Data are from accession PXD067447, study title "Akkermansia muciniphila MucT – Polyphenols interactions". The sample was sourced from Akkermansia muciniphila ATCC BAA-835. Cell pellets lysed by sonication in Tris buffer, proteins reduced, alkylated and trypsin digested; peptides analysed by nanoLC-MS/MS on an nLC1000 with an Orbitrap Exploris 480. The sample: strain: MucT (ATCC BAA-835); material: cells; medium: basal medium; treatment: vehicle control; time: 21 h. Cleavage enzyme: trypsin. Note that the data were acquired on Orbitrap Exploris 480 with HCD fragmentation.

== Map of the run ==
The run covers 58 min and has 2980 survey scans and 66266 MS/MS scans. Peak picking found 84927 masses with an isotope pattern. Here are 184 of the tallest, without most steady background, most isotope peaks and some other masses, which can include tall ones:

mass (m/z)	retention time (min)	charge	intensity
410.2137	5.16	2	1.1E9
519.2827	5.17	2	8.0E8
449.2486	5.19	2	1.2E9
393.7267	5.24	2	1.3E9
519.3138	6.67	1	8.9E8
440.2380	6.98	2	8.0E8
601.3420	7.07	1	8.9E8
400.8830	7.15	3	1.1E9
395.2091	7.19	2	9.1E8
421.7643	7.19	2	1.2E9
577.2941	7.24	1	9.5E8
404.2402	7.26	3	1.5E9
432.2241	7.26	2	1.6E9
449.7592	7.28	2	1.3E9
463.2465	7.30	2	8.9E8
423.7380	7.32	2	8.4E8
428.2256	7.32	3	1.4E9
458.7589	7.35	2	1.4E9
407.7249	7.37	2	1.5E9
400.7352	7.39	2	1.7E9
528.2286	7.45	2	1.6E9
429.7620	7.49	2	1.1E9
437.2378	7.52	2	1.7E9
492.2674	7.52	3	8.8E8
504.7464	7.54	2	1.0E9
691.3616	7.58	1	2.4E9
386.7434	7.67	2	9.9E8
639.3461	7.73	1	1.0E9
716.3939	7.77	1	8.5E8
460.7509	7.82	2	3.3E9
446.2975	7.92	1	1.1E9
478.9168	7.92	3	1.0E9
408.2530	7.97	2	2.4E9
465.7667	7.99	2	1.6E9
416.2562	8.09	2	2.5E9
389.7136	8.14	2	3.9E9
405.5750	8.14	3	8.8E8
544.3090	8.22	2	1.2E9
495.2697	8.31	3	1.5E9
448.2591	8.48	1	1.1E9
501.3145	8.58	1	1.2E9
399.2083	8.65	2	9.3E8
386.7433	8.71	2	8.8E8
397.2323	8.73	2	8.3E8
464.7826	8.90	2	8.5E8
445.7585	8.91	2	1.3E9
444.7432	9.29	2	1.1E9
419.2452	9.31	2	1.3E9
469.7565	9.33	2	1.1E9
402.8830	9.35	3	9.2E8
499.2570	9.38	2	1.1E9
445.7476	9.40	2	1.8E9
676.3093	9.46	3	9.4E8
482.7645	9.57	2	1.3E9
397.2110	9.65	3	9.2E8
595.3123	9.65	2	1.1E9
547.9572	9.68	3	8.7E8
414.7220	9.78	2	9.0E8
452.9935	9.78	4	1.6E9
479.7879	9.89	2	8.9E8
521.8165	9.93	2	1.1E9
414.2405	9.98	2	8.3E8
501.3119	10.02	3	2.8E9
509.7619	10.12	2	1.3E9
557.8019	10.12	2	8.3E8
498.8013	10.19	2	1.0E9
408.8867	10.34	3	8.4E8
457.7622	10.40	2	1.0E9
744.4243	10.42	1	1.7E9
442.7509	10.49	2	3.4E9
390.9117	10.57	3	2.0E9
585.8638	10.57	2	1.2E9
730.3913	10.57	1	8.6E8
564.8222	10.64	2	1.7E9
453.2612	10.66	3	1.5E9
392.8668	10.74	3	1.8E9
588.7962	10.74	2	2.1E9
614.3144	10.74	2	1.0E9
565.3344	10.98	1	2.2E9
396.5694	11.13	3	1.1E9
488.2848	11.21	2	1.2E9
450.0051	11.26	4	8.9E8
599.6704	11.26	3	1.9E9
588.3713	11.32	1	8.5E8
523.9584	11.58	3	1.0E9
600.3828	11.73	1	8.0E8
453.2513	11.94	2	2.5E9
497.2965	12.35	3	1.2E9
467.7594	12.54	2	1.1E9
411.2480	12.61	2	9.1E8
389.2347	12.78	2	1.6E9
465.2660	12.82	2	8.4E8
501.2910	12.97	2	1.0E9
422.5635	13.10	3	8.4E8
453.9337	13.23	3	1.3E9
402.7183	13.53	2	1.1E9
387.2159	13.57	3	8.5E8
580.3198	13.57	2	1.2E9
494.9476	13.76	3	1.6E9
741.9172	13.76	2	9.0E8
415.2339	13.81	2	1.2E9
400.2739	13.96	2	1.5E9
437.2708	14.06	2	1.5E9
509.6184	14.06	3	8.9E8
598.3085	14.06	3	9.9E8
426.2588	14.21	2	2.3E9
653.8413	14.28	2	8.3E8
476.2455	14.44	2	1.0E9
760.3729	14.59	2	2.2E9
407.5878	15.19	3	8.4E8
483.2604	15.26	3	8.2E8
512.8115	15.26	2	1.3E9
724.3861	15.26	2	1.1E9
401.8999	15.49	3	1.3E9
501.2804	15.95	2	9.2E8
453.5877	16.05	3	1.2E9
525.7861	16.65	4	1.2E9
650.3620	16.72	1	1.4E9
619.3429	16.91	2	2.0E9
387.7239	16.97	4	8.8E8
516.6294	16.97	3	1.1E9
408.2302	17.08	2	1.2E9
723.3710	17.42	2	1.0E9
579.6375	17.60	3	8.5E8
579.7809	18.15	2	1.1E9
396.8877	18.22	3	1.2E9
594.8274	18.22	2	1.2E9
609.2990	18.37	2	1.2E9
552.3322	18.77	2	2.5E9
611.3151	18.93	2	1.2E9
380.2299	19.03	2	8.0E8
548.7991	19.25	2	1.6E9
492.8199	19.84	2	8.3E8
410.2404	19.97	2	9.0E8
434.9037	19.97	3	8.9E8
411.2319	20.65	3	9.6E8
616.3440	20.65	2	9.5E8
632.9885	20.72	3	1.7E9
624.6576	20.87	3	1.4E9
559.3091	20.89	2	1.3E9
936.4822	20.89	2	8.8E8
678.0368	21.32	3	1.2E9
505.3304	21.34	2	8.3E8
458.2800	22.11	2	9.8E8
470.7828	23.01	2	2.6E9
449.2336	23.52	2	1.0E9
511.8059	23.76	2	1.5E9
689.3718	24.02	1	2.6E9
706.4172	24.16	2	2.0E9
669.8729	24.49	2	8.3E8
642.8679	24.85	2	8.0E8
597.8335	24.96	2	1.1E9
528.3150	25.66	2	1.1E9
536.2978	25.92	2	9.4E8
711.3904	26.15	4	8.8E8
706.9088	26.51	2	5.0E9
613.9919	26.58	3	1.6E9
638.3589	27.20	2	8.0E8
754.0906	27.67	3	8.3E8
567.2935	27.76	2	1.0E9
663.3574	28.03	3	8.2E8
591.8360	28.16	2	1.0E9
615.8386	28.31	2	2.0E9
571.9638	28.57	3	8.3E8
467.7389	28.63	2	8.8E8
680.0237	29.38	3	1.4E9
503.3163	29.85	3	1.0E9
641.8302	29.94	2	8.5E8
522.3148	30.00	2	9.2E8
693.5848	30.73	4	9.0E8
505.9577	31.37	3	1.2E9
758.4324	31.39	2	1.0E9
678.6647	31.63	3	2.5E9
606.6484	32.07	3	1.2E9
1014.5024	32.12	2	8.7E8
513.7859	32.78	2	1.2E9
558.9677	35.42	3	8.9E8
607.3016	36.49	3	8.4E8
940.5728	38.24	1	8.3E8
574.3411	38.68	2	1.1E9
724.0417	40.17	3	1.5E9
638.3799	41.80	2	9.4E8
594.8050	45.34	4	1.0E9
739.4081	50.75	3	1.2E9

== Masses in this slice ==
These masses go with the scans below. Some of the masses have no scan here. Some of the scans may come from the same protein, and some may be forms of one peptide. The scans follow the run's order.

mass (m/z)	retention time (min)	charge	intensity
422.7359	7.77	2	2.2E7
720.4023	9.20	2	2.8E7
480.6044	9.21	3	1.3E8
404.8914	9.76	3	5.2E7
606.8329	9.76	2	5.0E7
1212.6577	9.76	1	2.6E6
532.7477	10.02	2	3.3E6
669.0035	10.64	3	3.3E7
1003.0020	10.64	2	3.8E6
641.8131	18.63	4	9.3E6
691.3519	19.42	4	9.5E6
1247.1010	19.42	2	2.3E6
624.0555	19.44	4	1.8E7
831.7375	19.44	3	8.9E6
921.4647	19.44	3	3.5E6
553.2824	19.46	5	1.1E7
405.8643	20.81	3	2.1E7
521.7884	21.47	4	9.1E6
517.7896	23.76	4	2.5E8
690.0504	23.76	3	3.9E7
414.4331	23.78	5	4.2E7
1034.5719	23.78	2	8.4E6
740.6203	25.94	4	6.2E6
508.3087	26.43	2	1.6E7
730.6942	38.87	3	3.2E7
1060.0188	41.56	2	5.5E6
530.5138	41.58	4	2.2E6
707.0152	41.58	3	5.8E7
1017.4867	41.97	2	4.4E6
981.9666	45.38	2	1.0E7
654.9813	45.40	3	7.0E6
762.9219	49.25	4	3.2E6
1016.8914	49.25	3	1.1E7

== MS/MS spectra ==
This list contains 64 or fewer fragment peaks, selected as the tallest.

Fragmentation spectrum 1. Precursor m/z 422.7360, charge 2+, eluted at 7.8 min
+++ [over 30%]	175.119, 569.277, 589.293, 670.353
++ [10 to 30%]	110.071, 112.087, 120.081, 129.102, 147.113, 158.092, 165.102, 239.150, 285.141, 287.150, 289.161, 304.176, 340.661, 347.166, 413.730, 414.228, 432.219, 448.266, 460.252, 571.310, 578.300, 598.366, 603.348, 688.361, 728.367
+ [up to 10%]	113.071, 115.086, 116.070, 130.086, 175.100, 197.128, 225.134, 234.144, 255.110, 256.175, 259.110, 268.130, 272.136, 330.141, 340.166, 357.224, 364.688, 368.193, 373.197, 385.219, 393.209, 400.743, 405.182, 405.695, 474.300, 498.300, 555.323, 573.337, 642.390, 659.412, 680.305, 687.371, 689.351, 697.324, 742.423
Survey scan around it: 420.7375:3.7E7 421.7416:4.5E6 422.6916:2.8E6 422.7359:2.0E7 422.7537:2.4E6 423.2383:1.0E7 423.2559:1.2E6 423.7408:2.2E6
Fragment annotation: 175.119 [y1 +R] | 347.166 [y3 +GD] | 460.252 [y4 +I] | 589.293 [y5 +E] | 373.197 [y6++ +R] | 256.175 [b2 +VR] | 385.219 [b3 +E] | 498.300 [b4 +I] | 555.323 [b5 +G] | 670.353 [b6 +D] | 158.092 [y1-NH3] | 272.136 [y2-H2O] | 330.141 [y3-NH3] | 728.367 [y6-NH3] | 364.688 [y6-NH3++] | 239.150 [b2-NH3] | 368.193 [b3-NH3] | 357.224 [a3] | 413.730 [p-H2O++] | 414.228 [p-NH3++] | 112.087 [R-NH3 immonium]
Top hit: VREIGDR, probability 0.99

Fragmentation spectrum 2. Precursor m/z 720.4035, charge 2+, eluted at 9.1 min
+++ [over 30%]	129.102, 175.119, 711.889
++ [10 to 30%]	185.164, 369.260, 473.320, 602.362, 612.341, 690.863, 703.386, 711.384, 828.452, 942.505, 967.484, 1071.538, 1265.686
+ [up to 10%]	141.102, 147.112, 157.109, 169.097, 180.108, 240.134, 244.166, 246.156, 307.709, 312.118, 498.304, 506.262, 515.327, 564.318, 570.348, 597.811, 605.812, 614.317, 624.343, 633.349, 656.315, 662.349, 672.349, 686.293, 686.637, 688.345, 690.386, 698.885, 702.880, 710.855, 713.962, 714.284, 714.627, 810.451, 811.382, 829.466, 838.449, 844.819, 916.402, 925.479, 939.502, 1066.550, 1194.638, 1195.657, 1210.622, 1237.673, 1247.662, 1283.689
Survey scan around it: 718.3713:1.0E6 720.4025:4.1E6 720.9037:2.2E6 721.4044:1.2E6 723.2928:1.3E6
Fragment annotation: 175.119 [y1 +R] | 246.156 [y2 +A] | 473.320 [y4 +VK] | 602.362 [y5 +E] | 828.452 [y7 +PE] | 942.505 [y8 +N] | 1071.538 [y9 +E] | 614.317 [y10++ +R] | 369.260 [b3 +VIR] | 498.304 [b4 +E] | 612.341 [b5 +N] | 838.449 [b7 +PE] | 967.484 [b8 +E] | 1066.550 [b9 +V] | 1194.638 [b10 +K] | 1265.686 [b11 +A] | 633.349 [b11++] | 157.109 [y1-H2O] | 810.451 [y7-H2O] | 925.479 [y8-NH3] | 1210.622 [y10-NH3] | 605.812 [y10-NH3++] | 662.349 [y11-NH3++] | 1247.662 [b11-H2O] | 624.343 [b11-H2O++] | 185.164 [a2] | 711.889 [p-NH3++]
Top hit: VIRENPEEVKAR, probability 0.99

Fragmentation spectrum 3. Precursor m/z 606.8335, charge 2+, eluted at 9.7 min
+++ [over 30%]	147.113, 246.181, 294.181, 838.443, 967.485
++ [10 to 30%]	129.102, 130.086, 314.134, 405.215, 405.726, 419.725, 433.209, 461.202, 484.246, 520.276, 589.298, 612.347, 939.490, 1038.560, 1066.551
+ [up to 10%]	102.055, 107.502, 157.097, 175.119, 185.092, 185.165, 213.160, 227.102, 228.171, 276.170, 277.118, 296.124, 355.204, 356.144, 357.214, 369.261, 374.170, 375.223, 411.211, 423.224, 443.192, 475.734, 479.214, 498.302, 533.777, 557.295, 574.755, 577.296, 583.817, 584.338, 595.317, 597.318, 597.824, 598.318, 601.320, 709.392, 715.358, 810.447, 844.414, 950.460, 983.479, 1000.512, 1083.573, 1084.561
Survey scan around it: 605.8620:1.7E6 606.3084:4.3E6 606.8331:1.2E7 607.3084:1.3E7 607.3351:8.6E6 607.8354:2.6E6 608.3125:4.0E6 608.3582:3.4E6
Compared with scan 2, the neutral mass is about 227.14 Da lighter. Shared peaks include that scan's b3, b4, b5, b7, b8 and b9. Moved by the same mass: that scan's y4 to 246.181 (y2 here), y5 to 375.223 (y3 here), y7 to 601.320 (y5 here), y8 to 715.358 (y6 here).
Fragment annotation: 147.113 [y1 +K] | 246.181 [y2 +V] | 375.223 [y3 +E] | 601.320 [y5 +PE] | 715.358 [y6 +N] | 1000.512 [y8 +RE] | 557.295 [y9++ +I] | 213.160 [b2 +VI] | 369.261 [b3 +R] | 498.302 [b4 +E] | 612.347 [b5 +N] | 355.204 [b6++ +P] | 838.443 [b7 +E] | 419.725 [b7++] | 967.485 [b8 +E] | 484.246 [b8++] | 1066.551 [b9 +V] | 533.777 [b9++] | 129.102 [y1-H2O] | 130.086 [y1-NH3] | 228.171 [y2-H2O] | 357.214 [y3-H2O] | 983.479 [y8-NH3] | 595.317 [b5-NH3] | 411.211 [b7-NH3++] | 950.460 [b8-NH3] | 475.734 [b8-NH3++] | 185.165 [a2] | 810.447 [a7] | 939.490 [a8] | 1038.560 [a9] | 597.824 [p-H2O++] | 598.318 [p-NH3++] | 227.102 [int. PE] | 356.144 [int. PEE] | 102.055 [E immonium]
Top hit: VIRENPEEVK, probability 0.99

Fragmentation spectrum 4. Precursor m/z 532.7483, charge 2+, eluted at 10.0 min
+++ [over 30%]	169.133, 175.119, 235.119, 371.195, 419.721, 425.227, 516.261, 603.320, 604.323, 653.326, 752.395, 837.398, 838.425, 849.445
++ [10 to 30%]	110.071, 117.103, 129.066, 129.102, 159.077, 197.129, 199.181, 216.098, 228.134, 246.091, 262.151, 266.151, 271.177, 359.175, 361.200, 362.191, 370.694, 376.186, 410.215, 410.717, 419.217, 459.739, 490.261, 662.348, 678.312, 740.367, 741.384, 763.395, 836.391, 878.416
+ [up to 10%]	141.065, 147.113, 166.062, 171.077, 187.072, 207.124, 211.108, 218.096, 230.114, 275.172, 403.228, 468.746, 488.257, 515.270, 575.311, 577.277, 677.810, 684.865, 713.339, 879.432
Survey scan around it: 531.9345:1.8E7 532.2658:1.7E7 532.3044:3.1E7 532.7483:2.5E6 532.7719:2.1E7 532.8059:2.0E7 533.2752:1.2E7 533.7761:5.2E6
Fragment annotation: 175.119 [y1 +R] | 575.311 [y5] | 662.348 [y6 +S] | 763.395 [y7 +T] | 878.416 [y8 +D] | 187.072 [b2 +GE] | 159.077 [a2]
Top hit: GEDTSSIEAR, probability 0.90
Another precursor seems to contribute: AGSPVYSQGAK/2 at m/z 532.78, with 129.066 [b2] | 147.113 [y1] | 216.098 [b3] | 275.172 [y3] | 403.228 [y4] | 490.261 [y5] | 653.326 [y6] | 752.395 [y7] | 849.445 [y8]

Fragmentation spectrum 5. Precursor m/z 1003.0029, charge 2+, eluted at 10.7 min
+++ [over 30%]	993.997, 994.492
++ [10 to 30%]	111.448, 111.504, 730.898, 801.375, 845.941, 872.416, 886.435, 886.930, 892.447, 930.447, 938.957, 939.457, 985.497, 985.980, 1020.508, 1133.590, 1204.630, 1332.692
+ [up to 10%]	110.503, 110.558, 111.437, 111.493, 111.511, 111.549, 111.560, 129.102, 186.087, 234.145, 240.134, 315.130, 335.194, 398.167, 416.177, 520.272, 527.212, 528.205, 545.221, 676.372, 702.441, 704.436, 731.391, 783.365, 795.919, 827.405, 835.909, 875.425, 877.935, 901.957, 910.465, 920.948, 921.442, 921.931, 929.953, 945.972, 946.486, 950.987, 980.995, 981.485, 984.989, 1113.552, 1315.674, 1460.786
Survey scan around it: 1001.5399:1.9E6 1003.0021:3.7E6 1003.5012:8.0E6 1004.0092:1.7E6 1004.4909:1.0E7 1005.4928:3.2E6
Fragment annotation: 234.145 [y2 +SK] | 335.194 [y3 +T] | 520.272 [y5 +NA] | 676.372 [y6 +R] | 892.447 [y8 +SE] | 1020.508 [y9 +Q] | 1133.590 [y10 +L] | 1204.630 [y11 +A] | 1332.692 [y12 +Q] | 1460.786 [y13 +K] | 730.898 [y13++] | 845.941 [y15++ +TE] | 910.465 [y16++ +E] | 945.972 [y17++ +A] | 186.087 [b2 +NA] | 315.130 [b3 +E] | 416.177 [b4 +T] | 545.221 [b5 +E] | 801.375 [b7 +KQ] | 872.416 [b8 +A] | 985.497 [b9 +L] | 1113.552 [b10 +Q] | 835.909 [b15++] | 886.435 [b16++ +T] | 929.953 [b17++ +S] | 129.102 [y1-H2O] | 875.425 [y8-NH3] | 1315.674 [y12-NH3] | 901.957 [y16-NH3++] | 398.167 [b4-H2O] | 527.212 [b5-H2O] | 783.365 [b7-H2O] | 827.405 [b15-NH3++] | 920.948 [b17-H2O++] | 921.442 [b17-NH3++] | 993.997 [p-H2O++] | 994.492 [p-NH3++] | 886.930 [b16++ isotope] | 930.447 [b17++ isotope]
Top hit: NAETEKQALQSERNATSK, probability 0.99

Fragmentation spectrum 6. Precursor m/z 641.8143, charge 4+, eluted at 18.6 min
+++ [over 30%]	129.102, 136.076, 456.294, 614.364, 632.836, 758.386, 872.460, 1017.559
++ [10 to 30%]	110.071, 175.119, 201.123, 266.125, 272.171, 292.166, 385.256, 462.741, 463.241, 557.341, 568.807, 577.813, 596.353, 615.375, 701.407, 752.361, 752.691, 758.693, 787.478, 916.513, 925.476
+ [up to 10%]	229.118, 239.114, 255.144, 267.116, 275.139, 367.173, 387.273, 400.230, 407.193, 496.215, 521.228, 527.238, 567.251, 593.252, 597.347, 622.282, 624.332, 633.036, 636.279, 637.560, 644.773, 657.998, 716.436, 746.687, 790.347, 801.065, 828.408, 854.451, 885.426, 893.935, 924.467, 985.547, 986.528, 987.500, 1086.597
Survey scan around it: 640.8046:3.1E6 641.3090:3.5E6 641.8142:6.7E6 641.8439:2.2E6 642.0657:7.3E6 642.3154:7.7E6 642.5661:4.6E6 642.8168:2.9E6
Fragment annotation: 175.119 [y1 +R] | 272.171 [y2 +P] | 385.256 [y3 +L] | 456.294 [y4 +A] | 557.341 [y5 +T] | 614.364 [y6 +G] | 872.460 [y9 +NGS] | 985.547 [y10 +L] | 1086.597 [y11 +T] | 893.935 [y16++] | 657.998 [y18+++ +GK] | 801.065 [y22+++] | 292.166 [b2 +YK] | 407.193 [b3 +D] | 593.252 [b5 +AD] | 790.347 [b13++] | 527.238 [b13+++] | 255.144 [y2-NH3] | 596.353 [y6-H2O] | 854.451 [y9-H2O] | 828.408 [y15-NH3++] | 885.426 [y16-NH3++] | 275.139 [b2-NH3] | 637.560 [p-NH3++++] | 110.071 [H immonium] | 136.076 [Y immonium]
Top hit: YKDADGKNQFC[+71.0371]HTLNGSGTALPR, probability 0.70

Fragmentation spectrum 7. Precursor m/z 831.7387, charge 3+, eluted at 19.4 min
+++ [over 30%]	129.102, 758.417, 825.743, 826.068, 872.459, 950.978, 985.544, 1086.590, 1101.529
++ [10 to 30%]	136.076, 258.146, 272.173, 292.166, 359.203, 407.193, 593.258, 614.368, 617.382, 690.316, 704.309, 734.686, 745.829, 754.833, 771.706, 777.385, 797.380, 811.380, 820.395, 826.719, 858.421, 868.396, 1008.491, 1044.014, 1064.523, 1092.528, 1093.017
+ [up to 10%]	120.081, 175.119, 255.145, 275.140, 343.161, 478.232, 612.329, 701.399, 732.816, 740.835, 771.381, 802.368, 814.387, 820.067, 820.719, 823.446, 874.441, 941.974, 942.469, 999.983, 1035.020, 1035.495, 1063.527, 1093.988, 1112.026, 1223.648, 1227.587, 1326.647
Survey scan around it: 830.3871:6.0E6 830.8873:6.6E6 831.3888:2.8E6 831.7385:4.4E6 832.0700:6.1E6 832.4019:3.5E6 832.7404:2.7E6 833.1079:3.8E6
Fragment annotation: 175.119 [y1 +R] | 272.173 [y2 +P] | 614.368 [y6] | 701.399 [y7 +S] | 758.417 [y8 +G] | 872.459 [y9 +N] | 985.544 [y10 +L] | 1086.590 [y11 +T] | 1223.648 [y12 +H] | 612.329 [y12++] | 1326.647 [y13 +C] | 858.421 [y16++ +NQF] | 950.978 [y18++ +GK] | 1008.491 [y19++ +D] | 1044.014 [y20++ +A] | 1101.529 [y21++ +D] | 734.686 [y21+++] | 777.385 [y22+++ +K] | 292.166 [b2 +YK] | 407.193 [b3 +D] | 478.232 [b4 +A] | 593.258 [b5 +D] | 704.309 [b12++] | 754.833 [b13++ +T] | 811.380 [b14++ +L] | 868.396 [b15++ +N] | 255.145 [y2-NH3] | 941.974 [y18-H2O++] | 942.469 [y18-NH3++] | 999.983 [y19-NH3++] | 1035.495 [y20-NH3++] | 1092.528 [y21-H2O++] | 1093.017 [y21-NH3++] | 275.140 [b2-NH3] | 745.829 [b13-H2O++] | 802.368 [b14-H2O++] | 825.743 [p-H2O+++] | 826.068 [p-NH3+++] | 120.081 [F immonium] | 136.076 [Y immonium]
Top hit: YKDADGKNQFCHTLNGSGTALPR, probability 0.99

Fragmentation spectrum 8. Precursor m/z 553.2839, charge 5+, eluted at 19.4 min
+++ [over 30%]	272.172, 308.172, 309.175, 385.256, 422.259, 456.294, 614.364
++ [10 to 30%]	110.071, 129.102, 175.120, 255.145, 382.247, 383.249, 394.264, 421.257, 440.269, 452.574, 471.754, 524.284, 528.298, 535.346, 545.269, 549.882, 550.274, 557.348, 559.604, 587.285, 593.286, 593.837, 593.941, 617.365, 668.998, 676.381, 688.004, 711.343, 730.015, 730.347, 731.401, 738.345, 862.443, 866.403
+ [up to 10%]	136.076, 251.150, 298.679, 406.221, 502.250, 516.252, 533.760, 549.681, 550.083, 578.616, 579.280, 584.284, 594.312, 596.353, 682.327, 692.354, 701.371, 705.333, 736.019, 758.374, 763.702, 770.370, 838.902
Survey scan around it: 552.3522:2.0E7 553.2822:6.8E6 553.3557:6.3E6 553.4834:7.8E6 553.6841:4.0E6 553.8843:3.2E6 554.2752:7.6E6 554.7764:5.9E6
Against scan 7, this peptide measures about 269.19 Da heavier. The peaks in common include scan 7's y1, y2 and y6. Moved by the same mass, divided by the ion's charge: scan 7's b3 to 676.381 (b5 here), b5 to 862.443 (b7 here), b12++ to 838.902 (b14++ here).
Fragment annotation: 175.120 [y1 +R] | 272.172 [y2 +P] | 385.256 [y3 +L] | 456.294 [y4 +A] | 557.348 [y5 +T] | 614.364 [y6 +G] | 676.381 [b5] | 862.443 [b7 +AD] | 524.284 [b9++ +GK] | 770.370 [b13++] | 838.902 [b14++ +H] | 559.604 [b14+++] | 593.286 [b15+++ +T] | 668.998 [b17+++ +LN] | 688.004 [b18+++ +G] | 736.019 [b20+++ +SG] | 255.145 [y2-NH3] | 596.353 [y6-H2O] | 298.679 [y6-H2O++] | 549.681 [p-H2O^5] | 549.882 [p-NH3^5] | 110.071 [H immonium] | 136.076 [Y immonium] | 550.083 [p-NH3^5 isotope]
Top hit: LRYKDADGKNQFCHTLNGSGTALPR, probability 0.99

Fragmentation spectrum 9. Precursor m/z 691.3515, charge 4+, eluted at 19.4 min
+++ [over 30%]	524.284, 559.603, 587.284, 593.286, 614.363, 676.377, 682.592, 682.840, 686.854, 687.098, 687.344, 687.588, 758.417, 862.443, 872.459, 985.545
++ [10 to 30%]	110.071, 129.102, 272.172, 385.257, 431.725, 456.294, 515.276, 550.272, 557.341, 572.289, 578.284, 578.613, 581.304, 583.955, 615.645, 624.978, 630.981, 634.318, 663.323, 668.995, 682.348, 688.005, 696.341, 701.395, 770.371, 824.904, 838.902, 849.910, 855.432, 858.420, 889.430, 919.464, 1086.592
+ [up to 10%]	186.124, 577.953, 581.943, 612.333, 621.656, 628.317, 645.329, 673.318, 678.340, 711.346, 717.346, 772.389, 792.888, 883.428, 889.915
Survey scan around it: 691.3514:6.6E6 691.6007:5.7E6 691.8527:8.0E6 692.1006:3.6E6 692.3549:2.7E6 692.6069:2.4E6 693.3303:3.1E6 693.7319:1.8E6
Same neutral mass as scan 8, at another charge and at about the same time. Recurring here: that scan's b15+++, b17+++, b18+++, y2, y3, y4, y5 and y6.
Fragment annotation: 272.172 [y2 +PR] | 385.257 [y3 +L] | 456.294 [y4 +A] | 557.341 [y5 +T] | 614.363 [y6 +G] | 701.395 [y7 +S] | 758.417 [y8 +G] | 872.459 [y9 +N] | 985.545 [y10 +L] | 1086.592 [y11 +T] | 612.333 [y12++ +H] | 858.420 [y16++] | 634.318 [y18+++ +GK] | 696.341 [y20+++ +AD] | 676.377 [b5] | 862.443 [b7 +AD] | 431.725 [b7++] | 919.464 [b8 +G] | 524.284 [b9++ +K] | 581.304 [b10++ +N] | 645.329 [b11++ +Q] | 770.371 [b13++ +FC] | 838.902 [b14++ +H] | 559.603 [b14+++] | 889.430 [b15++ +T] | 593.286 [b15+++] | 630.981 [b16+++ +L] | 668.995 [b17+++ +N] | 688.005 [b18+++ +G] | 855.432 [y9-NH3] | 792.888 [y15-NH3++] | 849.910 [y16-NH3++] | 515.276 [b9-H2O++] | 686.854 [p-H2O++++] | 687.098 [p-NH3++++] | 186.124 [int. GK] | 110.071 [H immonium] | 687.344 [p-NH3++++ isotope]
Top hit: LRYKDADGKNQFCHTLNGSGTALPR, probability 0.99

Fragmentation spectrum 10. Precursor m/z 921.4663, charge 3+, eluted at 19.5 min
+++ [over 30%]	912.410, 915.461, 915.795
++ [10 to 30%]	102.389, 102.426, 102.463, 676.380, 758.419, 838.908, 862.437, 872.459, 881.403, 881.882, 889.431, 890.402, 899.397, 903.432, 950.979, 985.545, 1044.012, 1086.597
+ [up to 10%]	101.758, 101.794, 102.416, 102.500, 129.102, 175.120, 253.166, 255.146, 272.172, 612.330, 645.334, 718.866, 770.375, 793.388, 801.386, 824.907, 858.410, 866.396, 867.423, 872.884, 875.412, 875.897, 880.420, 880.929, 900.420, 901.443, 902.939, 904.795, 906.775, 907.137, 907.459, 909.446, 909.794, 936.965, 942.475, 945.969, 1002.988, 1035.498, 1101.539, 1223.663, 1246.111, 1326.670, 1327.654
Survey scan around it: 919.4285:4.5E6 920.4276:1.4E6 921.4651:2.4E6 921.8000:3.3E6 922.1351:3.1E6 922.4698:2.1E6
Same neutral mass as scan 9, in a different charge state and at about the same time. The peaks in common include scan 9's b15++, y2, y8, y9, y10, y11, y12++ and y16++.
Fragment annotation: 175.120 [y1 +R] | 272.172 [y2 +P] | 758.419 [y8] | 872.459 [y9 +N] | 985.545 [y10 +L] | 1086.597 [y11 +T] | 1223.663 [y12 +H] | 612.330 [y12++] | 1326.670 [y13 +C] | 801.386 [y15++ +QF] | 858.410 [y16++ +N] | 950.979 [y18++ +GK] | 1044.012 [y20++ +AD] | 1101.539 [y21++ +D] | 676.380 [b5] | 862.437 [b7 +AD] | 645.334 [b11++] | 718.866 [b12++ +F] | 770.375 [b13++ +C] | 838.908 [b14++ +H] | 889.431 [b15++ +T] | 945.969 [b16++ +L] | 1002.988 [b17++ +N] | 1246.111 [b23++] | 255.146 [y2-NH3] | 942.475 [y18-NH3++] | 1035.498 [y20-NH3++] | 253.166 [b2-NH3] | 901.443 [b8-H2O] | 880.420 [b15-H2O++] | 880.929 [b15-NH3++] | 936.965 [b16-H2O++] | 915.461 [p-H2O+++] | 915.795 [p-NH3+++]
Top hit: LRYKDADGKNQFCHTLNGSGTALPR, probability 0.99

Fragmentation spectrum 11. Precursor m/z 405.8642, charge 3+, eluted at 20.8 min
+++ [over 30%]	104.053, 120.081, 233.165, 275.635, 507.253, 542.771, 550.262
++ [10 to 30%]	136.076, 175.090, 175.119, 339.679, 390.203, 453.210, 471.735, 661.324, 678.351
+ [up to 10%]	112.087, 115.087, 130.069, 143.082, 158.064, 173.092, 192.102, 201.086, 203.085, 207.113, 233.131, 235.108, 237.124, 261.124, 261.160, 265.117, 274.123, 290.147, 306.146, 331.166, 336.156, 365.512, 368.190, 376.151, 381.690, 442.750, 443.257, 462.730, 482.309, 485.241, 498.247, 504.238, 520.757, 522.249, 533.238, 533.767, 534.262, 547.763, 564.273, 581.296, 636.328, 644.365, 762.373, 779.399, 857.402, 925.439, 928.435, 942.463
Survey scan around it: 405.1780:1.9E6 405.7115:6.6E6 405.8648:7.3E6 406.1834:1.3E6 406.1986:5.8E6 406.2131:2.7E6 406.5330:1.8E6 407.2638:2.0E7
Fragment annotation: 175.119 [y1 +R] | 581.296 [y4 +CFR] | 678.351 [y5 +P] | 339.679 [y5++] | 779.399 [y6 +T] | 390.203 [y6++] | 942.463 [y7 +Y] | 471.735 [y7++] | 507.253 [y8++ +A] | 542.771 [y9++ +A] | 203.085 [b2 +MA] | 274.123 [b3 +A] | 564.273 [y4-NH3] | 661.324 [y5-NH3] | 331.166 [y5-NH3++] | 762.373 [y6-NH3] | 381.690 [y6-NH3++] | 925.439 [y7-NH3] | 462.730 [y7-H2O++] | 498.247 [y8-H2O++] | 533.767 [y9-H2O++] | 534.262 [y9-NH3++] | 175.090 [a2] | 115.087 [int. AA-CO] | 143.082 [int. AA] | 207.113 [int. AY-CO] | 235.108 [int. AY] | 237.124 [int. YT-CO] | 265.117 [int. YT] | 306.146 [int. AAY] | 336.156 [int. AYT] | 504.238 [int. PCFR] | 104.053 [M immonium] | 112.087 [R-NH3 immonium] | 120.081 [F immonium] | 136.076 [Y immonium]
Top hit: MAAYTPCFRR, probability 0.99

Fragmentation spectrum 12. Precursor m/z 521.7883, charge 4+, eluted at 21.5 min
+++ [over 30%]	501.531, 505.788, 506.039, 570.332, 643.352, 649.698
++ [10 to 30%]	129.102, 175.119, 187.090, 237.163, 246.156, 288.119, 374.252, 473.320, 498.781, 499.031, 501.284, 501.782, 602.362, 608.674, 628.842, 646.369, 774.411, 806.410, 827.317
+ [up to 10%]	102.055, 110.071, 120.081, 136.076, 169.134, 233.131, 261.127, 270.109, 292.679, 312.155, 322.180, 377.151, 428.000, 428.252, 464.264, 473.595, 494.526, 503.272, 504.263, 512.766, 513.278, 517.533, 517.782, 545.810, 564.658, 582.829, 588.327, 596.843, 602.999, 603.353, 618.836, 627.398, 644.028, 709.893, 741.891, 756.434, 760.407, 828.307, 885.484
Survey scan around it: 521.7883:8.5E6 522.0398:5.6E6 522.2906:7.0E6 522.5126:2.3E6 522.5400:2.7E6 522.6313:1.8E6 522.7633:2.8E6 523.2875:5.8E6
Relative to scan 2, the neutral mass is about 644.33 Da heavier. Recurring here: that scan's y1, y2, y4 and y5.
Fragment annotation: 175.119 [y1 +R] | 246.156 [y2 +A] | 374.252 [y3 +K] | 473.320 [y4 +V] | 237.163 [y4++] | 602.362 [y5 +E] | 570.332 [y14+++] | 428.000 [y14++++] | 608.674 [y15+++ +D] | 646.369 [y16+++ +L] | 261.127 [b2 +M[+15.9949]L] | 628.842 [b10++] | 741.891 [b12++ +PE] | 806.410 [b13++ +E] | 292.679 [y5-H2O++] | 312.155 [b3-CH4SO] | 233.131 [a2] | 505.788 [p-CH4SO++++] | 517.533 [p-NH3++++] | 428.252 [int. EVKA] | 513.278 [int. IREN] | 102.055 [E immonium] | 506.039 [p-CH4SO++++ isotope] | 517.782 [p-NH3++++ isotope]
Top hit: M[+15.9949]LDIRVIRENPEEVKAR, probability 0.99

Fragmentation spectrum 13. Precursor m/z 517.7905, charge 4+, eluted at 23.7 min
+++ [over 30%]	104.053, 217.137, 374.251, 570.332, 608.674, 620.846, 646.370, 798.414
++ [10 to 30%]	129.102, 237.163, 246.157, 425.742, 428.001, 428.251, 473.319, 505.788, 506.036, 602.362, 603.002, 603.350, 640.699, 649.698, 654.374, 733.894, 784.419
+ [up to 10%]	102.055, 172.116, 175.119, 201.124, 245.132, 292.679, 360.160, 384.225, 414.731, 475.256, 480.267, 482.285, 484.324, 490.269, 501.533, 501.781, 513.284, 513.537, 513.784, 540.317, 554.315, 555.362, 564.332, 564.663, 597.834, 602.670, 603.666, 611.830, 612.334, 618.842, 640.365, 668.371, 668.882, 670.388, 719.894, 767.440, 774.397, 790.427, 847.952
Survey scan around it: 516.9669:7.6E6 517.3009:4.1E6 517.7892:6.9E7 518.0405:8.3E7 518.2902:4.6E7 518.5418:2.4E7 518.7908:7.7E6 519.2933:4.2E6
Compared with scan 12, the neutral mass is about 15.99 Da lighter. Shared peaks include that scan's y3, y4, y4++, y5, y14+++, y14++++, y15+++ and y16+++. Shifted by that mass, divided by the ion's charge: scan 12's b2 to 245.132, b10++ to 620.846, b12++ to 733.894, b13++ to 798.414.
Fragment annotation: 175.119 [y1 +R] | 246.157 [y2 +A] | 374.251 [y3 +K] | 473.319 [y4 +V] | 237.163 [y4++] | 602.362 [y5 +E] | 414.731 [y7++ +PE] | 570.332 [y14+++] | 428.001 [y14++++] | 608.674 [y15+++ +D] | 646.370 [y16+++ +L] | 245.132 [b2 +ML] | 360.160 [b3 +D] | 620.846 [b10++] | 733.894 [b12++ +PE] | 798.414 [b13++ +E] | 847.952 [b14++ +V] | 292.679 [y5-H2O++] | 612.334 [b10-NH3++] | 217.137 [a2] | 513.284 [p-H2O++++] | 513.537 [p-NH3++++] | 428.251 [int. EVKA] | 102.055 [E immonium] | 104.053 [M immonium] | 513.784 [p-NH3++++ isotope]
Top hit: MLDIRVIRENPEEVKAR, probability 0.99

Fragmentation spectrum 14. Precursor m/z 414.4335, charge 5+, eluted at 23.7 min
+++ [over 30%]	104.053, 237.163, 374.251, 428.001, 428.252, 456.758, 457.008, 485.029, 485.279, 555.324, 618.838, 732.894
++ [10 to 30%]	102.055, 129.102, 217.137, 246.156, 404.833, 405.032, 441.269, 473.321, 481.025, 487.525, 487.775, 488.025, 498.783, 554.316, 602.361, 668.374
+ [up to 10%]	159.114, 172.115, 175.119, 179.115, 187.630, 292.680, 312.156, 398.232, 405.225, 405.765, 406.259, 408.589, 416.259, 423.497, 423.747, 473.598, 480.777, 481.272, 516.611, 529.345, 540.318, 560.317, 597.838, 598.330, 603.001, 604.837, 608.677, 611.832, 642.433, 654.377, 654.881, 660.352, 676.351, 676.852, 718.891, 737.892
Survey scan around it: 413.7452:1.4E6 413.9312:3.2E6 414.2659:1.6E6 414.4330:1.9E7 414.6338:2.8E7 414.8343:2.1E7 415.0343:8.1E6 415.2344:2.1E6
The same neutral mass as scan 13, in a different charge state and at about the same time. Shared peaks include scan 13's y1, y2, y3, y4, y4++, y5 and y15+++.
Fragment annotation: 175.119 [y1 +R] | 246.156 [y2 +A] | 374.251 [y3 +K] | 187.630 [y3++] | 473.321 [y4 +V] | 237.163 [y4++] | 602.361 [y5 +E] | 608.677 [y15+++] | 179.115 [y3-NH3++] | 292.680 [y5-H2O++] | 217.137 [a2] | 428.252 [int. EVKA] | 102.055 [E immonium] | 104.053 [M immonium]
Top hit: MLDIRVIRENPEEVKAR, probability 0.90

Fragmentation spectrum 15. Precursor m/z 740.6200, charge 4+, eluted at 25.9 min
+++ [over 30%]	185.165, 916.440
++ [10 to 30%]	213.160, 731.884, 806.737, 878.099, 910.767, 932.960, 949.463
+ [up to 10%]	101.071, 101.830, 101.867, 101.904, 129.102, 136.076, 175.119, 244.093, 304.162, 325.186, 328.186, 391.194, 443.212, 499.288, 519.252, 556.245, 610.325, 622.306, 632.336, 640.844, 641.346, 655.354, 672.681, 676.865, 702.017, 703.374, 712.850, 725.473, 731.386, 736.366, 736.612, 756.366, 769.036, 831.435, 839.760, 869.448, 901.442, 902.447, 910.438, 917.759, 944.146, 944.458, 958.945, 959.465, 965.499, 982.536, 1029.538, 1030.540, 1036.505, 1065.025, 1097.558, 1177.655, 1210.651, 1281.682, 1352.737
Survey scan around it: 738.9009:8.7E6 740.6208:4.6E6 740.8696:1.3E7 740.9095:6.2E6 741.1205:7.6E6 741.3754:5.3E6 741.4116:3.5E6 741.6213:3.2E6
Fragment annotation: 175.119 [y1 +R] | 304.162 [y2 +E] | 391.194 [y3 +S] | 519.252 [y4 +Q] | 632.336 [y5 +L] | 703.374 [y6 +A] | 831.435 [y7 +Q] | 672.681 [y17+++] | 769.036 [y20+++ +ACD] | 806.737 [y21+++ +L] | 839.760 [y22+++ +V] | 878.099 [y23+++ +D] | 916.440 [y24+++ +D] | 949.463 [y25+++ +V] | 213.160 [b2 +LV] | 328.186 [b3 +D] | 443.212 [b4 +D] | 1065.025 [b19++] | 185.165 [a2] | 736.366 [p-NH3++++] | 101.071 [Q immonium] | 736.612 [p-NH3++++ isotope]
Top hit: LVDDVLACDEARRNAETEKQALQSER, probability 0.99
Another precursor seems to contribute: KAALDLLSLHDER/2 at m/z 740.91, with 499.288 [b5] | 556.245 [y4] | 756.366 [y6] | 869.448 [y7] | 982.536 [y8] | 1097.558 [y9] | 1177.655 [b11] | 1210.651 [y10] | 1281.682 [y11]

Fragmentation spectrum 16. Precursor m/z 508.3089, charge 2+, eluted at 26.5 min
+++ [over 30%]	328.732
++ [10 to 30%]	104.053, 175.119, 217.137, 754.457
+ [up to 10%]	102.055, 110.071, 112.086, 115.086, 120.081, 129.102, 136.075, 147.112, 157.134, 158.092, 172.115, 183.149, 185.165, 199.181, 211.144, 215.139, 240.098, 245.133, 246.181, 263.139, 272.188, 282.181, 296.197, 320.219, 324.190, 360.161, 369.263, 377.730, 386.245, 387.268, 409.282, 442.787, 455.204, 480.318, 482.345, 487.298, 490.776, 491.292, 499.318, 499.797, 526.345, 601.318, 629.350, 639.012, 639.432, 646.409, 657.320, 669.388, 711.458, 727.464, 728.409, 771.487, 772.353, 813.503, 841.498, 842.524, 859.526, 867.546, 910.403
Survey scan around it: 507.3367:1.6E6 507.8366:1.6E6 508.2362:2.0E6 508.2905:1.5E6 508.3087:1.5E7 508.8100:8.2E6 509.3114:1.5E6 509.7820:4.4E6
Against scan 13, this peptide measures about 1052.53 Da lighter. Recurring here: scan 13's b2, b3 and y1.
Fragment annotation: 175.119 [y1 +R] | 387.268 [y3 +VI] | 272.188 [y4++ +R] | 328.732 [y5++ +I] | 771.487 [y6 +D] | 386.245 [y6++] | 442.787 [y7++ +L] | 245.133 [b2 +ML] | 360.161 [b3 +D] | 629.350 [b5 +IR] | 728.409 [b6 +V] | 841.498 [b7 +I] | 158.092 [y1-NH3] | 369.263 [y3-H2O] | 526.345 [y4-NH3] | 639.432 [y5-NH3] | 320.219 [y5-NH3++] | 754.457 [y6-NH3] | 377.730 [y6-NH3++] | 867.546 [y7-NH3] | 217.137 [a2] | 813.503 [a7] | 499.797 [p-NH3++] | 482.345 [int. IRVI] | 104.053 [M immonium] | 112.086 [R-NH3 immonium]
Top hit: MLDIRVIR, probability 0.99

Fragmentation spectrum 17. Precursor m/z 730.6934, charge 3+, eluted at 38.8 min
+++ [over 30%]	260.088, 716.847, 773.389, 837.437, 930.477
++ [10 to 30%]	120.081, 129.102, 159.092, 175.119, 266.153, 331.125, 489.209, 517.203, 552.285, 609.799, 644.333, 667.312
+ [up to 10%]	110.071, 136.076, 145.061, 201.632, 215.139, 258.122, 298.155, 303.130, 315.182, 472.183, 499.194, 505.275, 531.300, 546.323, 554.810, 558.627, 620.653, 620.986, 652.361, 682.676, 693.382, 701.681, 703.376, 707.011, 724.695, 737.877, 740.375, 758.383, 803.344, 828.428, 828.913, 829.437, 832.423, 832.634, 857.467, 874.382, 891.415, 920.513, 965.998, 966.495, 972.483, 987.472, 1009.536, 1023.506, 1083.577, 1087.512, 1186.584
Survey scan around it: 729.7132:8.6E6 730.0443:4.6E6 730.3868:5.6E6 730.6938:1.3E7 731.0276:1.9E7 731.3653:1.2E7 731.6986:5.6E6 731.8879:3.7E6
Fragment annotation: 175.119 [y1 +R] | 201.632 [y3++ +AR] | 531.300 [y4 +E] | 266.153 [y4++] | 891.415 [y7 +AC[+71.0371]D] | 552.285 [y9++ +VL] | 609.799 [y10++ +D] | 667.312 [y11++ +D] | 716.847 [y12++ +V] | 773.389 [y13++ +L] | 837.437 [y14++ +K] | 930.477 [y15++ +W] | 965.998 [y16++ +A] | 644.333 [y16+++] | 1023.506 [y17++ +D] | 682.676 [y17+++] | 701.681 [y18+++ +G] | 145.061 [b2 +SG] | 260.088 [b3 +D] | 331.125 [b4 +A] | 517.203 [b5 +W] | 758.383 [b7 +KL] | 972.483 [b9 +VD] | 1087.512 [b10 +D] | 1186.584 [b11 +V] | 803.344 [y6-NH3] | 874.382 [y7-NH3] | 987.472 [y8-NH3] | 828.428 [y14-H2O++] | 499.194 [b5-H2O] | 740.375 [b7-H2O] | 303.130 [a4] | 489.209 [a5] | 724.695 [p-H2O+++] | 258.122 [int. AW] | 315.182 [int. WK] | 159.092 [W immonium] | 966.495 [y16++ isotope]
Top hit: SGDAWKLVDDVLAC[+71.0371]DEARR, probability 0.75

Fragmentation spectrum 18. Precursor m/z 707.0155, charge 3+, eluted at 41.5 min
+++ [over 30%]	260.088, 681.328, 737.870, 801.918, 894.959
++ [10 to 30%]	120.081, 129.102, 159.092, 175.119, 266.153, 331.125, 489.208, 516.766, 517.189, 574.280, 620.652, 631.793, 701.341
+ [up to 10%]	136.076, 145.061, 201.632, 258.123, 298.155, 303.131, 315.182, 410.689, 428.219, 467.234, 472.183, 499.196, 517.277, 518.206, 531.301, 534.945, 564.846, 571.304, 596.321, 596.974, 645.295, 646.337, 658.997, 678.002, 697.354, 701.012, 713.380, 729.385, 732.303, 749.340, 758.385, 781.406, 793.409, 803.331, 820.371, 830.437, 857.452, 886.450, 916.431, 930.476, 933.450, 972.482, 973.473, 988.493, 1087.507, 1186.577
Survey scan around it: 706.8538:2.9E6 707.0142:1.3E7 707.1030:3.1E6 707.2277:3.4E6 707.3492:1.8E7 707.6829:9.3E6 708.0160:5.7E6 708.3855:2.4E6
Fragment annotation: 175.119 [y1 +R] | 201.632 [y3++ +AR] | 531.301 [y4 +E] | 266.153 [y4++] | 749.340 [y6 +CD] | 820.371 [y7 +A] | 410.689 [y7++] | 933.450 [y8 +L] | 467.234 [y8++] | 516.766 [y9++ +V] | 574.280 [y10++ +D] | 631.793 [y11++ +D] | 681.328 [y12++ +V] | 737.870 [y13++ +L] | 801.918 [y14++ +K] | 894.959 [y15++ +W] | 930.476 [y16++ +A] | 620.652 [y16+++] | 658.997 [y17+++ +D] | 678.002 [y18+++ +G] | 145.061 [b2 +SG] | 260.088 [b3 +D] | 331.125 [b4 +A] | 645.295 [b6 +WK] | 758.385 [b7 +L] | 857.452 [b8 +V] | 972.482 [b9 +D] | 1087.507 [b10 +D] | 1186.577 [b11 +V] | 732.303 [y6-NH3] | 916.431 [y8-NH3] | 793.409 [y14-NH3++] | 886.450 [y15-NH3++] | 499.196 [b5-H2O] | 303.131 [a4] | 701.012 [p-H2O+++] | 701.341 [p-NH3+++] | 258.123 [int. AW] | 315.182 [int. WK] | 159.092 [W immonium]
Top hit: SGDAWKLVDDVLACDEARR, probability 0.99

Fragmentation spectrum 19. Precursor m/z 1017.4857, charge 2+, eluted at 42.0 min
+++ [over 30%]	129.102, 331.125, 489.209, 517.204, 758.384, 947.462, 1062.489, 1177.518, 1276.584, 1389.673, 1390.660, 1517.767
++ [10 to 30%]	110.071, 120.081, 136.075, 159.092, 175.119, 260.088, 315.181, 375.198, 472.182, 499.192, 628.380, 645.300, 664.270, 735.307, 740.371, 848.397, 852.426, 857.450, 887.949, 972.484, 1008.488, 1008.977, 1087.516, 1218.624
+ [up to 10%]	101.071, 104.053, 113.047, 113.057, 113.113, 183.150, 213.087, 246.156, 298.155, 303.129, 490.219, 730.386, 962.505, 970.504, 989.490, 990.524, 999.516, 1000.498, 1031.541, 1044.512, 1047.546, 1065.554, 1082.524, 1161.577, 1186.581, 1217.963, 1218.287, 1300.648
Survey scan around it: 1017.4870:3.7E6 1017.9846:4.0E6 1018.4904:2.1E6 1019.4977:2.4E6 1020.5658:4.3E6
Compared with scan 18, this peptide measures about 85.07 Da lighter. Shared peaks include that scan's b4, b6, b7, b8, b9, b10, b11 and y1. Shifted by that mass, divided by the ion's charge: scan 18's y6 to 664.270 (y5 here), y7 to 735.307 (y6 here), y8 to 848.397 (y7 here), y15++ to 852.426 (y14++ here), y16++ to 887.949 (y15++ here).
Fragment annotation: 175.119 [y1 +R] | 246.156 [y2 +A] | 375.198 [y3 +E] | 490.219 [y4 +D] | 664.270 [y5 +C[+71.0371]] | 735.307 [y6 +A] | 848.397 [y7 +L] | 947.462 [y8 +V] | 1062.489 [y9 +D] | 1177.518 [y10 +D] | 1276.584 [y11 +V] | 1389.673 [y12 +L] | 1517.767 [y13 +K] | 852.426 [y14++ +W] | 887.949 [y15++ +A] | 260.088 [b3 +SGD] | 331.125 [b4 +A] | 517.204 [b5 +W] | 645.300 [b6 +K] | 758.384 [b7 +L] | 857.450 [b8 +V] | 972.484 [b9 +D] | 1087.516 [b10 +D] | 1186.581 [b11 +V] | 499.192 [b5-H2O] | 740.371 [b7-H2O] | 303.129 [a4] | 489.209 [a5] | 730.386 [a7] | 1008.488 [p-H2O++] | 1008.977 [p-NH3++] | 315.181 [int. WK] | 159.092 [W immonium]
Top hit: SGDAWKLVDDVLAC[+71.0371]DEAR, probability 0.90

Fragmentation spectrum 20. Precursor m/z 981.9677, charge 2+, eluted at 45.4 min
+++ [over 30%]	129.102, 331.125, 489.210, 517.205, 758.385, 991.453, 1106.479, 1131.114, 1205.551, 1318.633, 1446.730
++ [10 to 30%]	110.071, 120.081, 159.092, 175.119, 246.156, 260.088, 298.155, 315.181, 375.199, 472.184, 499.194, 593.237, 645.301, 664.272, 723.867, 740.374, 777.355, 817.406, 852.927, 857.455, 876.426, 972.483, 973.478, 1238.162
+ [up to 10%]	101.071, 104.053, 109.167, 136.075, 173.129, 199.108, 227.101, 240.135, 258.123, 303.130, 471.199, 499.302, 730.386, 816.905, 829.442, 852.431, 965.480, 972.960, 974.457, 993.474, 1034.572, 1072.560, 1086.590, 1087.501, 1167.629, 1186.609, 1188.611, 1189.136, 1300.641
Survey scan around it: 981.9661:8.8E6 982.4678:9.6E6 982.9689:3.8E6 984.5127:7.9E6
Against scan 19, the neutral mass is about 71.04 Da lighter. The peaks in common include scan 19's b6, b7, b8, b9, b10, y1, y2 and y3. Shifted by that mass: that scan's y5 to 593.237, y6 to 664.272, y7 to 777.355, y8 to 876.426, y9 to 991.453.
Fragment annotation: 175.119 [y1 +R] | 246.156 [y2 +A] | 375.199 [y3 +E] | 593.237 [y5 +CD] | 664.272 [y6 +A] | 777.355 [y7 +L] | 876.426 [y8 +V] | 991.453 [y9 +D] | 1106.479 [y10 +D] | 1205.551 [y11 +V] | 1318.633 [y12 +L] | 1446.730 [y13 +K] | 723.867 [y13++] | 816.905 [y14++ +W] | 852.431 [y15++ +A] | 260.088 [b3 +SGD] | 331.125 [b4 +A] | 517.205 [b5 +W] | 645.301 [b6 +K] | 758.385 [b7 +L] | 857.455 [b8 +V] | 972.483 [b9 +D] | 1087.501 [b10 +D] | 499.194 [b5-H2O] | 740.374 [b7-H2O] | 303.130 [a4] | 489.210 [a5] | 730.386 [a7] | 972.960 [p-H2O++] | 258.123 [int. AW] | 315.181 [int. WK] | 499.302 [int. AWKL] | 159.092 [W immonium] | 817.406 [y14++ isotope] | 852.927 [y15++ isotope]
Top hit: SGDAWKLVDDVLACDEAR, probability 0.99

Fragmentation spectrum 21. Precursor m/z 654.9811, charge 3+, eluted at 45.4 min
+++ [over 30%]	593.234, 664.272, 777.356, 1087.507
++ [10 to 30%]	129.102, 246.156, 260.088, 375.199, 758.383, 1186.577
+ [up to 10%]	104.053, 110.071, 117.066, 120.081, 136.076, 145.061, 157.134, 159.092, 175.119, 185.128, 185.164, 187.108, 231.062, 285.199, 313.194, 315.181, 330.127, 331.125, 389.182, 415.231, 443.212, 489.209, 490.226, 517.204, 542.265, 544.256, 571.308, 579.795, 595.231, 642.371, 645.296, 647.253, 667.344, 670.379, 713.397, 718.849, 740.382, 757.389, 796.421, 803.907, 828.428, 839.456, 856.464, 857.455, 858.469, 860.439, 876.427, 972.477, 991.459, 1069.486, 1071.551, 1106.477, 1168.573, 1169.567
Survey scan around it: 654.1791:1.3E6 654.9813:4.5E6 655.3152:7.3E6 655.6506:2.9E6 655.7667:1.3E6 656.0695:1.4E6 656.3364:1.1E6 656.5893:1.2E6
The same neutral mass as scan 20, in a different charge state and at about the same time. Recurring here: that scan's y2, y3, y5, y6, y7, y8, y9 and y10.
Fragment annotation: 175.119 [y1 +R] | 246.156 [y2 +A] | 375.199 [y3 +E] | 490.226 [y4 +D] | 593.234 [y5 +C] | 664.272 [y6 +A] | 777.356 [y7 +L] | 389.182 [y7++] | 876.427 [y8 +V] | 991.459 [y9 +D] | 1106.477 [y10 +D] | 145.061 [b2 +SG] | 260.088 [b3 +D] | 331.125 [b4 +A] | 517.204 [b5 +W] | 645.296 [b6 +K] | 758.383 [b7 +L] | 857.455 [b8 +V] | 972.477 [b9 +D] | 1087.507 [b10 +D] | 544.256 [b10++] | 1186.577 [b11 +V] | 1069.486 [b10-H2O] | 1168.573 [b11-H2O] | 117.066 [a2] | 489.209 [a5] | 157.134 [int. LA-CO] | 185.128 [int. LA] | 231.062 [int. DD] | 315.181 [int. WK] | 330.127 [int. VDD] | 443.212 [int. LVDD] | 159.092 [W immonium] | 1169.567 [b11-H2O isotope]
Top hit: SGDAWKLVDDVLACDEAR, probability 0.99

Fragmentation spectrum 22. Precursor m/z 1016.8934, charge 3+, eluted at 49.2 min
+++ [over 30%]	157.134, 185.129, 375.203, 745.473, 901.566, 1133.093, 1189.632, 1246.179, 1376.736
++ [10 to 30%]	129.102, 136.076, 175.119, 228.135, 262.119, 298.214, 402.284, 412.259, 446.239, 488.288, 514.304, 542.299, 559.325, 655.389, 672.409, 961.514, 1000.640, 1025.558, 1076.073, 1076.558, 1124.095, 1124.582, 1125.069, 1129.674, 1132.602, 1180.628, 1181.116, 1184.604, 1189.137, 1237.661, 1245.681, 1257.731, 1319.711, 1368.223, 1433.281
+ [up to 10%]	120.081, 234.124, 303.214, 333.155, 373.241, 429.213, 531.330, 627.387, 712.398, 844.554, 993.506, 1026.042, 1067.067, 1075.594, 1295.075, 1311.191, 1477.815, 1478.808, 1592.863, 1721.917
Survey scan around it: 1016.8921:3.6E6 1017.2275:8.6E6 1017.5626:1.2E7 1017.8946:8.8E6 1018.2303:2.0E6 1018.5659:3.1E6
Fragment annotation: 175.119 [y1 +R] | 303.214 [y2 +K] | 402.284 [y3 +V] | 745.473 [y6 +PFV] | 373.241 [y6++] | 844.554 [y7 +V] | 901.566 [y8 +G] | 1000.640 [y9 +V] | 1129.674 [y10 +E] | 1257.731 [y11 +Q] | 1477.815 [y13 +GY] | 1132.602 [y20++] | 1189.137 [y21++ +L] | 1245.681 [y22++ +L] | 185.129 [b2 +AL] | 298.214 [b3 +I] | 412.259 [b4 +N] | 559.325 [b5 +F] | 672.409 [b6 +L] | 1067.067 [y19-NH3++] | 1180.628 [y21-NH3++] | 542.299 [b5-NH3] | 655.389 [b6-NH3] | 157.134 [a2] | 531.330 [a5] | 228.135 [int. IN] | 234.124 [int. NF-CO] | 262.119 [int. NF] | 375.203 [int. INF] | 488.288 [int. LINF] | 120.081 [F immonium] | 136.076 [Y immonium] | 1478.808 [y13 isotope]
Top hit: ALINFLLNTQTVENGYQEVGVPFVVKR, probability 0.99

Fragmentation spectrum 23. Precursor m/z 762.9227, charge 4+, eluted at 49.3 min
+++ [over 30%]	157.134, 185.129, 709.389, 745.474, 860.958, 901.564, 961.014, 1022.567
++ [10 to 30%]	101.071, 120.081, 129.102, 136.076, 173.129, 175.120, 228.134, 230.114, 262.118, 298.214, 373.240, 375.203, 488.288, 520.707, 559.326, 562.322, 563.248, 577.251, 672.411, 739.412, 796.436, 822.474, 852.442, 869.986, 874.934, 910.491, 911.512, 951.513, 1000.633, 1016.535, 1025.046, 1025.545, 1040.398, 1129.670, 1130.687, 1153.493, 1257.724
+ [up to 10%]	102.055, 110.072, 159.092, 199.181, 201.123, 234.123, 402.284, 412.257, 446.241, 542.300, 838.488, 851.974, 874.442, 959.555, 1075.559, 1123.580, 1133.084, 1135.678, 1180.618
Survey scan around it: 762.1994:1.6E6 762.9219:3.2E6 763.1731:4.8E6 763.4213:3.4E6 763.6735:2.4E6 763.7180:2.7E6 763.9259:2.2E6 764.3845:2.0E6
The same neutral mass as scan 22, in a different charge state and at about the same time. Shared peaks include scan 22's y1, y3, y6, y6++, y8, y9, y10 and y11.
Fragment annotation: 175.120 [y1 +R] | 402.284 [y3 +VK] | 745.474 [y6 +PFV] | 373.240 [y6++] | 901.564 [y8 +GV] | 1000.633 [y9 +V] | 1129.670 [y10 +E] | 1257.724 [y11 +Q] | 739.412 [y13++ +GY] | 796.436 [y14++ +N] | 860.958 [y15++ +E] | 910.491 [y16++ +V] | 961.014 [y17++ +T] | 1025.046 [y18++ +Q] | 185.129 [b2 +AL] | 298.214 [b3 +I] | 412.257 [b4 +N] | 559.326 [b5 +F] | 672.411 [b6 +L] | 852.442 [y15-NH3++] | 1016.535 [y18-NH3++] | 1123.580 [y20-H2O++] | 1180.618 [y21-NH3++] | 542.300 [b5-NH3] | 157.134 [a2] | 173.129 [int. TV-CO] | 201.123 [int. TV] | 228.134 [int. IN] | 230.114 [int. TQ] | 234.123 [int. NF-CO] | 262.118 [int. NF] | 375.203 [int. INF] | 488.288 [int. LINF] | 101.071 [Q immonium] | 102.055 [E immonium] | 120.081 [F immonium] | 136.076 [Y immonium] | 1025.545 [y18++ isotope]
Top hit: ALINFLLNTQTVENGYQEVGVPFVVKR, probability 0.99

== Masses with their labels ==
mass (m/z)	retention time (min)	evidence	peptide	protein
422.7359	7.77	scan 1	VREIGDR	serS
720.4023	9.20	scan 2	VIRENPEEVKAR	serS
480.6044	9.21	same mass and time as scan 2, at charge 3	VIRENPEEVKAR	serS
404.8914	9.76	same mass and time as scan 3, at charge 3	VIRENPEEVK	serS
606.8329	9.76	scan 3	VIRENPEEVK	serS
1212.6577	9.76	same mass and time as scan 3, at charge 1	VIRENPEEVK	serS
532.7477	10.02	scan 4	GEDTSSIEAR	serS
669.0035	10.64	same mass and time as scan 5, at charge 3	NAETEKQALQSERNATSK	serS
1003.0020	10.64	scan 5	NAETEKQALQSERNATSK	serS
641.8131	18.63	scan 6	YKDADGKNQFC[+71.0371]HTLNGSGTALPR (uncertain)	serS, if the peptide is right
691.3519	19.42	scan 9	LRYKDADGKNQFCHTLNGSGTALPR	serS
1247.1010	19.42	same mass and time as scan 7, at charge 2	YKDADGKNQFCHTLNGSGTALPR	serS
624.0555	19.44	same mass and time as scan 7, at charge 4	YKDADGKNQFCHTLNGSGTALPR	serS
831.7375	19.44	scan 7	YKDADGKNQFCHTLNGSGTALPR	serS
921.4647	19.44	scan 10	LRYKDADGKNQFCHTLNGSGTALPR	serS
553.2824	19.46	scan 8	LRYKDADGKNQFCHTLNGSGTALPR	serS
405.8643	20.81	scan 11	MAAYTPCFRR	serS
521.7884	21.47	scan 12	M[+15.9949]LDIRVIRENPEEVKAR	serS
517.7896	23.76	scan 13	MLDIRVIRENPEEVKAR	serS
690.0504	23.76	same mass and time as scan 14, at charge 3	MLDIRVIRENPEEVKAR	serS
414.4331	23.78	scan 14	MLDIRVIRENPEEVKAR	serS
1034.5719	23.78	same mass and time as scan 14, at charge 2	MLDIRVIRENPEEVKAR	serS
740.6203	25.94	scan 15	LVDDVLACDEARRNAETEKQALQSER	serS
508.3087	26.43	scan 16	MLDIRVIR	serS
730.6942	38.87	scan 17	SGDAWKLVDDVLAC[+71.0371]DEARR (uncertain)	serS, if the peptide is right
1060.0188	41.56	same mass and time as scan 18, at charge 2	SGDAWKLVDDVLACDEARR	serS
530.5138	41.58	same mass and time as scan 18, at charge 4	SGDAWKLVDDVLACDEARR	serS
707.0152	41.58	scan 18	SGDAWKLVDDVLACDEARR	serS
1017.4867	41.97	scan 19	SGDAWKLVDDVLAC[+71.0371]DEAR	serS
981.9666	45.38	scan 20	SGDAWKLVDDVLACDEAR	serS
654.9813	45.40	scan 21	SGDAWKLVDDVLACDEAR	serS
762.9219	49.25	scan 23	ALINFLLNTQTVENGYQEVGVPFVVKR	serS
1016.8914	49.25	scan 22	ALINFLLNTQTVENGYQEVGVPFVVKR	serS

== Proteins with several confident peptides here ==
- Scans 1, 2, 3, 4, 5, 7, 8, 9, 10, 11, 12, 13, 14, 15, 16, 18, 19, 20, 21, 22 and 23: 14 peptides of Serine--tRNA ligase (serS, B2UPP6). These scans cover residues 1-17, 22-58, 67-83, 176-202, 254-263 and 366-390 of its 426 residues. Scans 6 and 17 may belong here too.